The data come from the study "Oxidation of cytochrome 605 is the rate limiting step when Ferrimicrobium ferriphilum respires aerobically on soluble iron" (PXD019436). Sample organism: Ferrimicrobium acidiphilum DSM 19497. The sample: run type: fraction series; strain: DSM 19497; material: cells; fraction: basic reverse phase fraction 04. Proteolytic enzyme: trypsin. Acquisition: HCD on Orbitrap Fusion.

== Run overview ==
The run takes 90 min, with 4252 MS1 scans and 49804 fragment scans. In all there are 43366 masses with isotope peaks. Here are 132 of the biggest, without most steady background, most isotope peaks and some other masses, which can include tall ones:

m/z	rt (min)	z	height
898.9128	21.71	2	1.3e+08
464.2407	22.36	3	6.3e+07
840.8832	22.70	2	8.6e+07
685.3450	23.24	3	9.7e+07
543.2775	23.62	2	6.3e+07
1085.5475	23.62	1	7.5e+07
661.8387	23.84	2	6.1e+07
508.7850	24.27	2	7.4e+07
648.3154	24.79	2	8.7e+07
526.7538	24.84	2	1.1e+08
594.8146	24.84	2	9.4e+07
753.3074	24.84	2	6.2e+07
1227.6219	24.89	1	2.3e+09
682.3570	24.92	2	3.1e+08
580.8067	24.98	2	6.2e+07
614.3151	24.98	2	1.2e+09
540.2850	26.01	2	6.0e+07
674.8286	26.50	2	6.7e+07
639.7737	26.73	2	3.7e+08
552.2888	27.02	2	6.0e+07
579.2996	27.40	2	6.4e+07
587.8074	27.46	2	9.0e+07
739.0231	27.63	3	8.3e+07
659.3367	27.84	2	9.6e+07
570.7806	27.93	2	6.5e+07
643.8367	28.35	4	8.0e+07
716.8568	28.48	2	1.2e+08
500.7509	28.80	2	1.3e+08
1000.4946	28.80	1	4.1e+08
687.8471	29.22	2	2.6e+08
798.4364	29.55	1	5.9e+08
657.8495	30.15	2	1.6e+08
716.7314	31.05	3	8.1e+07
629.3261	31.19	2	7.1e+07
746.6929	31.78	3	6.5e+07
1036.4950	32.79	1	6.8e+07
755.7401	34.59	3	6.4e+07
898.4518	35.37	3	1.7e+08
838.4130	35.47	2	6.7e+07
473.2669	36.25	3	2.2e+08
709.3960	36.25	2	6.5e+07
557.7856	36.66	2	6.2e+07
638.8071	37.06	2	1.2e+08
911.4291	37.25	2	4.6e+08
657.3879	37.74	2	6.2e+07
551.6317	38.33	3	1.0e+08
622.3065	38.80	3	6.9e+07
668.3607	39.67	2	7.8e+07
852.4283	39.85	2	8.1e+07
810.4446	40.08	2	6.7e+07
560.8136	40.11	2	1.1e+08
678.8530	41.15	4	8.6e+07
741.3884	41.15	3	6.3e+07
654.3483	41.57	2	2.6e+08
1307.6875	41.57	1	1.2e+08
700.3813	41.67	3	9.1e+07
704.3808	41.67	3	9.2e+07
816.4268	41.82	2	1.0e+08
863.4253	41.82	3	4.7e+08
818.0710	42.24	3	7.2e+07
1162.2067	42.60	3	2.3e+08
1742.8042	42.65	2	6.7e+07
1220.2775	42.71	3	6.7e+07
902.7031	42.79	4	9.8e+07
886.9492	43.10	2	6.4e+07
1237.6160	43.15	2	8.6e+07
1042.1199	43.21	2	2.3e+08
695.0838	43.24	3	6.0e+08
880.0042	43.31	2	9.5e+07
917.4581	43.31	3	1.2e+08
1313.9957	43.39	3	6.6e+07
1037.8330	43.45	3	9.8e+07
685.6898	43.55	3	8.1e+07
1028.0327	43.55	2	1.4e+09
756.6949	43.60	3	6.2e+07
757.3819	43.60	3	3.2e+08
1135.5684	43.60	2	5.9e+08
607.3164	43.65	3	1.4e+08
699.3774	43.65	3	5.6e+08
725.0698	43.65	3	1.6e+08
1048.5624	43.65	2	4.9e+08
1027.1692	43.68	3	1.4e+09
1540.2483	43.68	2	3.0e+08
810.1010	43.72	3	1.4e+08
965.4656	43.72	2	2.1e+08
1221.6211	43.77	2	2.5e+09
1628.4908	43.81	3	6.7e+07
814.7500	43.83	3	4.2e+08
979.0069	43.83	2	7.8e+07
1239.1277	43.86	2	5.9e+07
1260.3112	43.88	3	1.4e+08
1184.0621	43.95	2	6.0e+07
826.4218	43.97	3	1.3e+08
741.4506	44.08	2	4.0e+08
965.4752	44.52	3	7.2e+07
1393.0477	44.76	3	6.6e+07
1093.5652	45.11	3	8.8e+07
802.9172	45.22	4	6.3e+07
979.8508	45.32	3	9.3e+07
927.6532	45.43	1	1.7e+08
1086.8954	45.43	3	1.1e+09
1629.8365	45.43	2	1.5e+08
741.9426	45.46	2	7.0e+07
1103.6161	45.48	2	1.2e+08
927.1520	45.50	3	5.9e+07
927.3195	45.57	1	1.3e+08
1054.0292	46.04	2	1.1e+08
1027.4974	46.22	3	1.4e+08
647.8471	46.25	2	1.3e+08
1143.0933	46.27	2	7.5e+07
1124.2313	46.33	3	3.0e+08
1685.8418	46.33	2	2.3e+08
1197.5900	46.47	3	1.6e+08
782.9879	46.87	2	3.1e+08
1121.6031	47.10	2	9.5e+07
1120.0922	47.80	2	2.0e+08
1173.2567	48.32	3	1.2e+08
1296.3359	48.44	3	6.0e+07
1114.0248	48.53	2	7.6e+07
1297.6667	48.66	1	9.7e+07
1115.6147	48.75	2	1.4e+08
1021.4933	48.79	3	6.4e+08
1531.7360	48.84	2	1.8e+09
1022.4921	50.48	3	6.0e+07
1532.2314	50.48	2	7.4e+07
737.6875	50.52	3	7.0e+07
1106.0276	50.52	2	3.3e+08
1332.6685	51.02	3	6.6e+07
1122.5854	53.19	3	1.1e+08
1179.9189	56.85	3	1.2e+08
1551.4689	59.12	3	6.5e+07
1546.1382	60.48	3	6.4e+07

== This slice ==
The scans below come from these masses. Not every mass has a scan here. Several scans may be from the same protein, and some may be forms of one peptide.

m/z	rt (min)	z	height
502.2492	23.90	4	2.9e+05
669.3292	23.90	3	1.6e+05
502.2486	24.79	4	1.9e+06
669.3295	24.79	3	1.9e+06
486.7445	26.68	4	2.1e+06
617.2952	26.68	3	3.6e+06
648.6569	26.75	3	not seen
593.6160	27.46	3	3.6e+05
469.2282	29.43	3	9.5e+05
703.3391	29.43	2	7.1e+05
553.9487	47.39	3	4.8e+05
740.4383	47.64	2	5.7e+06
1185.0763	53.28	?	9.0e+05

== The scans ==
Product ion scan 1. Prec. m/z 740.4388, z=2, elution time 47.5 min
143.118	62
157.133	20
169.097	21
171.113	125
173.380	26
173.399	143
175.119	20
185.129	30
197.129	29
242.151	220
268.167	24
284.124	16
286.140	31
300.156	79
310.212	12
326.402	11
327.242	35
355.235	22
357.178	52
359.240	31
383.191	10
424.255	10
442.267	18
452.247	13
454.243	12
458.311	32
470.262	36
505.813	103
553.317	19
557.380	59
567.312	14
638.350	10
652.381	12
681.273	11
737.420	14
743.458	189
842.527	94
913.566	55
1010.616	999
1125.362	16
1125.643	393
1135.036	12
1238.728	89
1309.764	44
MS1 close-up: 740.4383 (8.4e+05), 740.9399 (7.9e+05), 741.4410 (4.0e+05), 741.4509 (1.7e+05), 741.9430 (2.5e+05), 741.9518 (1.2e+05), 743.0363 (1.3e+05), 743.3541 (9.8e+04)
Assignment: GLALDPAVWVVAIR (confident, 99%)
Assignments: {"1010.616": "y9+", "1125.643": "y10+", "242.151": "b3+", "743.458": "y6+", "171.113": "b2+", "505.813": "y9++", "842.527": "y7+", "1238.728": "y11+", "300.156": "int. ALD", "143.118": "a2+", "557.380": "y5+", "913.566": "y8+", "1309.764": "y12+", "470.262": "b5+", "327.242": "a4+", "458.311": "y4+", "359.240": "y3+", "185.129": "int. LA", "268.167": "int. PAV", "355.235": "b4+", "169.097": "int. PA", "157.133": "int. LA-CO", "175.119": "y1+", "553.317": "int. PAVWV", "442.267": "a5+", "284.124": "int. DPA", "567.312": "b6+", "737.420": "b8+", "452.247": "b5-H2O+", "454.243": "int. PAVW", "652.381": "int. PAVWVV", "638.350": "b7+", "383.191": "int. DPAV"}

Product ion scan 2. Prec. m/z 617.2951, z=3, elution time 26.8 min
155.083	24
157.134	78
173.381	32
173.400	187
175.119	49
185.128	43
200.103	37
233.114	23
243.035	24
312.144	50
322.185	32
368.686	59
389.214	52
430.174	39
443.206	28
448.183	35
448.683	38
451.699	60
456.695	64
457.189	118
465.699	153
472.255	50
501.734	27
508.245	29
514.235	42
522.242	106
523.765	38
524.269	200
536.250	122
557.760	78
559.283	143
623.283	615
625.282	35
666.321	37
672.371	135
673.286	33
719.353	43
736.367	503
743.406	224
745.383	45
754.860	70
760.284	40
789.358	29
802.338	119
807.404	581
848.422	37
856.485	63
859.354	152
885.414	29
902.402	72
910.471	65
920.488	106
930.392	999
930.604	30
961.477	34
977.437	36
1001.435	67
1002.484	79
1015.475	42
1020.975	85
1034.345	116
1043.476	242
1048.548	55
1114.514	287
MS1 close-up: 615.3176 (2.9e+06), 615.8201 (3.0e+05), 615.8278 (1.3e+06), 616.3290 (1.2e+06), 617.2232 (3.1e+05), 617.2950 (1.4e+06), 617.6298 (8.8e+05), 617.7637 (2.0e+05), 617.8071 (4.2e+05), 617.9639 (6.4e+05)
Assignment: ADRENSEGAIALSM(ox)VDR (confident, 99%)
Assignments: {"930.392": "b9+", "623.283": "y5+", "807.404": "y7+", "736.367": "y6+", "1114.514": "b11+", "1043.476": "b10+", "743.406": "y7-CH4SO+", "465.699": "b9++", "859.354": "b8+", "559.283": "y5-CH4SO+", "672.371": "y6-CH4SO+", "536.250": "y4+", "802.338": "b7+", "457.189": "b9-NH3++", "920.488": "y8+", "522.242": "b10++", "157.134": "int. AI-CO", "557.760": "b11++", "902.402": "a9+", "456.695": "b9-H2O++", "856.485": "y8-CH4SO+", "368.686": "y6++", "1048.548": "y10+", "389.214": "y3+", "312.144": "y5++", "472.255": "y4-CH4SO+", "175.119": "y1+", "185.128": "int. AI", "1015.475": "a10+", "673.286": "b6+"}

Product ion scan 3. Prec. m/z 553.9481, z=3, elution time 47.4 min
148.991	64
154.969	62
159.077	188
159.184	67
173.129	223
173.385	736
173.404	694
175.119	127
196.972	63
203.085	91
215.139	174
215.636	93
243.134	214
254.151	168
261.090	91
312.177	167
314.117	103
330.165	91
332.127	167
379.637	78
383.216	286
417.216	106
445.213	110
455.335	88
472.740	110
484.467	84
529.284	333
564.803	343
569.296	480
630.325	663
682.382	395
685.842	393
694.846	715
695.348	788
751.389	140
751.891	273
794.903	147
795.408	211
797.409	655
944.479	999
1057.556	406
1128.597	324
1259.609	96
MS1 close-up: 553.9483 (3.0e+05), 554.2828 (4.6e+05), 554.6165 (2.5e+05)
Assignment: ASIEMALFDLWAHR (confident, 99%)
Assignments: {"944.479": "y7+", "695.348": "y11++ 13C", "694.846": "y11++", "630.325": "y10++", "797.409": "y6+", "569.296": "y4+", "1057.556": "y8+", "682.382": "y5+", "685.842": "y11-H2O++", "564.803": "y9++", "529.284": "y8++", "1128.597": "y9+", "383.216": "y3+", "243.134": "int. IE", "795.408": "y13++ 13C", "159.077": "b2+", "215.139": "int. IE-CO", "254.151": "b3-H2O+", "332.127": "int. EMA", "312.177": "y2+", "794.903": "y13++", "751.389": "y12++", "175.119": "y1+", "445.213": "int. IEMA", "472.740": "y7++", "314.117": "int. EMA-H2O", "1259.609": "b11-H2O+", "261.090": "int. EM", "203.085": "int. MA", "330.165": "int. SIE"}

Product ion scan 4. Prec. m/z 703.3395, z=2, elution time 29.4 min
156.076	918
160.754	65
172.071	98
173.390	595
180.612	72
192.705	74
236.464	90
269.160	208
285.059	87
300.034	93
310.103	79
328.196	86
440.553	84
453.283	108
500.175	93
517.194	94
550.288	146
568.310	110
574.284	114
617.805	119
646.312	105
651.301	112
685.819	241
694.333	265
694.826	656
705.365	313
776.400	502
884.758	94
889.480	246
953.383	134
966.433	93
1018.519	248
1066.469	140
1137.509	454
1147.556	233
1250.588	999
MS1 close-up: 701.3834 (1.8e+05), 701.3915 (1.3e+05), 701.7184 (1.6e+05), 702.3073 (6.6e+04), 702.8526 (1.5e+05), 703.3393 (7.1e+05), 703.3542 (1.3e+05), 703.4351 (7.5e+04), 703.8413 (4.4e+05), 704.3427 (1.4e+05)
Assignment: NGSEELAHDLALH (confident, 99%)
Assignments: {"1250.588": "b12+", "156.076": "y1+", "694.826": "p-NH3++", "776.400": "y7+", "1137.509": "b11+", "705.365": "y6+", "694.333": "p-H2O++", "1018.519": "y9+", "889.480": "y8+", "1147.556": "y10+", "269.160": "y2+", "550.288": "y5-H2O+", "1066.469": "b10+", "953.383": "b9+", "617.805": "y11++", "574.284": "y10++", "568.310": "y5+", "453.283": "y4+", "646.312": "y12++", "172.071": "b2+", "517.194": "b5+"}

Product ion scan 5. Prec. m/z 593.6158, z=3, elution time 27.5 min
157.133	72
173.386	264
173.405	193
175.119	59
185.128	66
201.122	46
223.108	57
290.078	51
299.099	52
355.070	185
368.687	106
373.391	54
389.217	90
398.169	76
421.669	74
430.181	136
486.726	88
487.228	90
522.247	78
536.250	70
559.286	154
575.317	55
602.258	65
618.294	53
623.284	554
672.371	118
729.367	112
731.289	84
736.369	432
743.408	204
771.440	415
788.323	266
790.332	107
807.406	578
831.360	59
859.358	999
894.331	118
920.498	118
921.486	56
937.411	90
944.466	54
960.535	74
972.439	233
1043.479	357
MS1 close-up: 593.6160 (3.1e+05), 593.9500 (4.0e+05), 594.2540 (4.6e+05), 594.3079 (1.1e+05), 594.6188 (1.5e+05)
Against scan 2, this peptide measures about 71.04 Da lighter. Shared peaks include that scan's y1+, y3+, y4+, y5+, y6+, y6++, y7+ and y8+. Shifted by that mass, divided by the ion's charge: that scan's b6+ to 602.258 (b5+ here), b7+ to 731.289 (b6+ here), b8+ to 788.323 (b7+ here), b9+ to 859.358 (b8+ here), b9++ to 430.181 (b8++ here).
Assignment: DRENSEGAIALSM(ox)VDR (confident, 99%)
Assignments: {"859.358": "b8+", "807.406": "y7+", "623.284": "y5+", "736.369": "y6+", "1043.479": "b10+", "788.323": "b7+", "972.439": "b9+", "743.408": "y7-CH4SO+", "559.286": "y5-CH4SO+", "430.181": "b8++", "672.371": "y6-CH4SO+", "920.498": "y8+", "368.687": "y6++", "389.217": "y3+", "487.228": "int. RENS", "486.726": "b9++", "731.289": "b6+", "522.247": "b10++", "421.669": "b8-NH3++", "157.133": "int. AI-CO", "536.250": "y4+", "185.128": "int. AI", "602.258": "b5+", "175.119": "y1+", "831.360": "a8+", "201.122": "int. LS"}

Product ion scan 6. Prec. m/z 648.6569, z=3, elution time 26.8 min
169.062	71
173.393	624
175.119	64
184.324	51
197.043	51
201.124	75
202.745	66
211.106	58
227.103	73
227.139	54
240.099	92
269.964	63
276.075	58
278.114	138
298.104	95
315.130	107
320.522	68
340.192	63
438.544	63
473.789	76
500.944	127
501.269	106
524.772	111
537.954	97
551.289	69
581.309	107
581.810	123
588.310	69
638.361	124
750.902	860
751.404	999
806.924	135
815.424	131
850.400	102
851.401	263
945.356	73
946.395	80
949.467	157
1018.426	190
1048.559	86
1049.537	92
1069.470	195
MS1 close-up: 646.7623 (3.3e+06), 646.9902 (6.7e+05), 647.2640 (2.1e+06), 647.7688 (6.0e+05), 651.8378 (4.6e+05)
Assignment: EGEQPELIVVAHDQSHR (probable, 90%)
Assignments: {"751.404": "y13++ 13C", "750.902": "y13++", "949.467": "y8+", "581.810": "y10++ 13C", "524.772": "y9++", "581.309": "y10++", "315.130": "int. GEQ", "850.400": "y7+", "298.104": "b3-H2O+", "169.062": "b2-H2O+", "175.119": "y1+", "340.192": "int. PEL"}

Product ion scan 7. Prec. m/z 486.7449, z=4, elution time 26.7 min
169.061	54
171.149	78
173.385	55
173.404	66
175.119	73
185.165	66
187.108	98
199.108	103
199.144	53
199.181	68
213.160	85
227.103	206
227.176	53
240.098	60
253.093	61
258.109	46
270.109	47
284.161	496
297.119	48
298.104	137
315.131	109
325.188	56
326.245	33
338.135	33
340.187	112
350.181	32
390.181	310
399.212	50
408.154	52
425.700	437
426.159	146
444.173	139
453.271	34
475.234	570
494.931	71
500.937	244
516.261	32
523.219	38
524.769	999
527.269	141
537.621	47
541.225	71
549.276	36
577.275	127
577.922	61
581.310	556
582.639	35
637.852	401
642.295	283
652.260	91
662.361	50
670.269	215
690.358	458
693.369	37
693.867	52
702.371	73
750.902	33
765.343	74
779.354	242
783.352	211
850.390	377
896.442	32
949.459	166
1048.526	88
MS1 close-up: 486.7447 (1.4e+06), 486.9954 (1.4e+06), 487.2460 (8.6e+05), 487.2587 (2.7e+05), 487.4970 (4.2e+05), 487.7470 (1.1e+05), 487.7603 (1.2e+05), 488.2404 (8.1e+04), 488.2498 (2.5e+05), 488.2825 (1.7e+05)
The same neutral mass as scan 6, in a different charge state and at about the same time. Shared peaks include scan 6's y1+, y7+, y8+, y9++, y10++ and y13++.
Assignment: EGEQPELIVVAHDQSHR (confident, 99%)
Assignments: {"524.769": "y9++", "475.234": "y8++", "581.310": "y10++", "425.700": "y7++", "637.852": "y11++", "850.390": "y7+", "390.181": "y6++", "642.295": "y5+", "500.937": "y13+++", "779.354": "y6+", "670.269": "b6+", "783.352": "b7+", "227.103": "int. PE", "949.459": "y8+", "426.159": "b4-H2O+", "527.269": "y4+", "444.173": "b4+", "298.104": "b3-H2O+", "340.187": "int. PEL", "315.131": "int. GEQ", "199.108": "int. PE-CO", "652.260": "b6-H2O+", "1048.526": "y9+", "213.160": "int. IV", "171.149": "int. VV-CO", "765.343": "b7-H2O+", "702.371": "y12++", "175.119": "y1+", "541.225": "b5+", "199.181": "int. LI-CO", "185.165": "int. IV-CO", "253.093": "int. HD", "240.098": "int. EQ-H2O", "169.061": "b2-H2O+", "199.144": "int. VV", "227.176": "int. LI", "693.867": "y12-NH3++", "399.212": "y3+", "297.119": "int. GEQ-H2O", "258.109": "int. EQ", "523.219": "b5-H2O+", "693.369": "y12-H2O++", "453.271": "int. PELI", "750.902": "y13++", "326.245": "int. LIV", "350.181": "y9+++", "896.442": "b8+"}

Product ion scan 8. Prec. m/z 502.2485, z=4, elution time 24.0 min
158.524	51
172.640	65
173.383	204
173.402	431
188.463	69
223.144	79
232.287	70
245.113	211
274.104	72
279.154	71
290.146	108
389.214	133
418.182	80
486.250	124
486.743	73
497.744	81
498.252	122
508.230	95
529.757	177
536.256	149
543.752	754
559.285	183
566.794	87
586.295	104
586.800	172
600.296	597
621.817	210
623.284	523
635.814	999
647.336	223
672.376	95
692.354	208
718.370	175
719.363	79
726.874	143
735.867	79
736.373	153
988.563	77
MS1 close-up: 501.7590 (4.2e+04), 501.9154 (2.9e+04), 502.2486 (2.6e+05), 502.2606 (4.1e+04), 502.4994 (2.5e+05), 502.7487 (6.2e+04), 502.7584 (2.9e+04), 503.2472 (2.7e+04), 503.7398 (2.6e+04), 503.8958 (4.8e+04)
Against scan 2, this peptide measures about 156.10 Da heavier. Shared peaks include that scan's y3+, y4+, y5+ and y6+. Shifted by that mass, divided by the ion's charge: scan 2's b9++ to 543.752 (b10++ here), b10++ to 600.296 (b11++ here), b11++ to 635.814 (b12++ here).
Assignment: RADRENSEGAIALSM(ox)VDR (probable, 90%)
Assignments: {"635.814": "b12++", "543.752": "b10++", "600.296": "b11++", "623.284": "y5+", "692.354": "b13++", "559.285": "y5-CH4SO+", "736.373": "y6+", "536.256": "y4+", "726.874": "b14-H2O++", "389.214": "y3+", "486.250": "p-CH4SO++++", "290.146": "y2+", "508.230": "b9++", "497.744": "p-H2O++++", "735.867": "b14++", "274.104": "int. SEG"}

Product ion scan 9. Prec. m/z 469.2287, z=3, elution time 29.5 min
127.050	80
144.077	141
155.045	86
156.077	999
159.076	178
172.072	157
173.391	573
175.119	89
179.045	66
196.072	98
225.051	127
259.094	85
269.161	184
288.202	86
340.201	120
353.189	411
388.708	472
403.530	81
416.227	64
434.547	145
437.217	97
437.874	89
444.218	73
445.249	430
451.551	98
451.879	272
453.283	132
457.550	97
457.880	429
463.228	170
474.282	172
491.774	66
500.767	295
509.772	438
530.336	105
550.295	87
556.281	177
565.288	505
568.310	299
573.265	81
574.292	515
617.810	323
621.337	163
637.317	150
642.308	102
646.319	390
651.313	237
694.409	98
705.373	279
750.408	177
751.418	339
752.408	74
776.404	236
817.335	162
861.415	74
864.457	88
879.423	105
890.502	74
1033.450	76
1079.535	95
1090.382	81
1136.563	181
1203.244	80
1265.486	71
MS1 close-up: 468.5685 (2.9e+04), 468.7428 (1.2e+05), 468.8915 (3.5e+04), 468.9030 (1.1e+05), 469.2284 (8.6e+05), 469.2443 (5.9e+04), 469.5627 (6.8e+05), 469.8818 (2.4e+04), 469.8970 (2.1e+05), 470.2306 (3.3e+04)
The same neutral mass as scan 4, at another charge and at about the same time. The peaks in common include that scan's y2+, y4+, y5+, y6+, y7+, y10++, y11++ and y12++.
Assignment: NGSEELAHDLALH (confident, 99%)
Assignments: {"156.077": "y1+", "574.292": "y10++", "565.288": "y10-H2O++", "388.708": "y7++", "509.772": "y9++", "445.249": "y8++", "353.189": "y6++", "646.319": "y12++", "617.810": "y11++", "568.310": "y5+", "500.767": "y9-H2O++", "705.373": "y6+", "776.404": "y7+", "269.161": "y2+", "463.228": "p-H2O+++", "172.072": "b2+", "637.317": "y12-H2O++", "144.077": "a2+", "453.283": "y4+", "340.201": "y3+", "437.217": "int. LAHD", "550.295": "y5-H2O+", "155.045": "b2-NH3+", "259.094": "int. EE"}

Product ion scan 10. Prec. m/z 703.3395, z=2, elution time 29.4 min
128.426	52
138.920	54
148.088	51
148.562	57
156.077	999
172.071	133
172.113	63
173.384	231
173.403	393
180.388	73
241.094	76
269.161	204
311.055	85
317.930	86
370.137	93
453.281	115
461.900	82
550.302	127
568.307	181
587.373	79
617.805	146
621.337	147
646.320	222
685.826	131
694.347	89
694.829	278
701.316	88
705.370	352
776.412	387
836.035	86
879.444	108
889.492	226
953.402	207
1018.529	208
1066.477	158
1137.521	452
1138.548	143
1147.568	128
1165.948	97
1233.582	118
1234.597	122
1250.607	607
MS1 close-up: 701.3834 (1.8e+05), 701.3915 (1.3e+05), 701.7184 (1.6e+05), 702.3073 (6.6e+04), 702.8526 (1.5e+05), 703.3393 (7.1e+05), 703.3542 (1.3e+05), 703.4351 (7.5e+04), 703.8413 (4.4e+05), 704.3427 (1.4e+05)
The same precursor as scan 4 and at about the same time. Shared peaks include scan 4's y5+, y6+, y7+, y8+, y9+, y10+, y11++ and y12++.
Assignment: NGSEELAHDLALH (confident, 99%)
Assignments: {"156.077": "y1+", "1250.607": "b12+", "1137.521": "b11+", "776.412": "y7+", "705.370": "y6+", "694.829": "p-NH3++", "889.492": "y8+", "646.320": "y12++", "1018.529": "y9+", "953.402": "b9+", "269.161": "y2+", "568.307": "y5+", "1066.477": "b10+", "617.805": "y11++", "172.071": "b2+", "1147.568": "y10+", "550.302": "y5-H2O+", "1234.597": "y11+", "1233.582": "b12-NH3+", "453.281": "y4+", "370.137": "b4-H2O+", "694.347": "p-H2O++", "701.316": "b7+", "241.094": "b3-H2O+"}

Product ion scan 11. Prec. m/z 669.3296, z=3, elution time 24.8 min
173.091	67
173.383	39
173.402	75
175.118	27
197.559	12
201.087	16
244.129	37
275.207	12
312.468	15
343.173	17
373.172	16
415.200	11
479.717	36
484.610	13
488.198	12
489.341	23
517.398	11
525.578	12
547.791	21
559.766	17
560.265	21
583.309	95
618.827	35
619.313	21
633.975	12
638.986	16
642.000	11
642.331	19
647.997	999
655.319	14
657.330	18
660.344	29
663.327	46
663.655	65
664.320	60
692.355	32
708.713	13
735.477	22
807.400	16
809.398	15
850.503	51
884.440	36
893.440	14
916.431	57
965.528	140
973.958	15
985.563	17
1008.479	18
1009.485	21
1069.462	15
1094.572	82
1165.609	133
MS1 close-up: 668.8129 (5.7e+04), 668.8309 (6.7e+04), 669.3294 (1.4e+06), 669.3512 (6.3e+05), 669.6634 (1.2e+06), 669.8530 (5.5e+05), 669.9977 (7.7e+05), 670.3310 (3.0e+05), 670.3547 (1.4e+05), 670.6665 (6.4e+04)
Assignment: RADRENSEGAIALSM(ox)VDR (probable, 90%)
Assignments: {"647.997": "p-CH4SO+++", "663.655": "p-NH3+++", "916.431": "b17++", "663.327": "p-H2O+++", "479.717": "b8++", "692.355": "b13++", "175.118": "y1+", "343.173": "b3+", "807.400": "y7+", "1069.462": "b10-NH3+", "809.398": "b15++", "415.200": "b7++"}

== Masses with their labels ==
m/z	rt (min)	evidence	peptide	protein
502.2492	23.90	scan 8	RADRENSEGAIALSM(ox)VDR	tsf
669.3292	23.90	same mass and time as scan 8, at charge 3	RADRENSEGAIALSM(ox)VDR	tsf
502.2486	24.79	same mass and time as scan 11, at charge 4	RADRENSEGAIALSM(ox)VDR	tsf
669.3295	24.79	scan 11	RADRENSEGAIALSM(ox)VDR	tsf
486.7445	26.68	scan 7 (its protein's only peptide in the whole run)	EGEQPELIVVAHDQSHR	Phage-like baseplate assembly protein (A0A0D8FQF9) (rests on one peptide)
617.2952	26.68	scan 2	ADRENSEGAIALSM(ox)VDR	tsf
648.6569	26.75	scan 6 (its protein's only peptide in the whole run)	EGEQPELIVVAHDQSHR	Phage-like baseplate assembly protein (A0A0D8FQF9) (rests on one peptide)
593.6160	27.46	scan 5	DRENSEGAIALSM(ox)VDR	tsf
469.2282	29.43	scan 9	NGSEELAHDLALH	tsf
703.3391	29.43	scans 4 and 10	NGSEELAHDLALH	tsf
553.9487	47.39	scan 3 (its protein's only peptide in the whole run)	ASIEMALFDLWAHR	menC (rests on one peptide)
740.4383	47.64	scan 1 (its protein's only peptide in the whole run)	GLALDPAVWVVAIR	paaF1 (rests on one peptide)
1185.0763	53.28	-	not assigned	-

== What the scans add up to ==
- Scans 2, 4, 5, 8, 9, 10 and 11: 4 peptides of Elongation factor Ts (tsf, A0A0D8FVW0). These scans cover residues 52-69 and 164-176 of its 265 residues.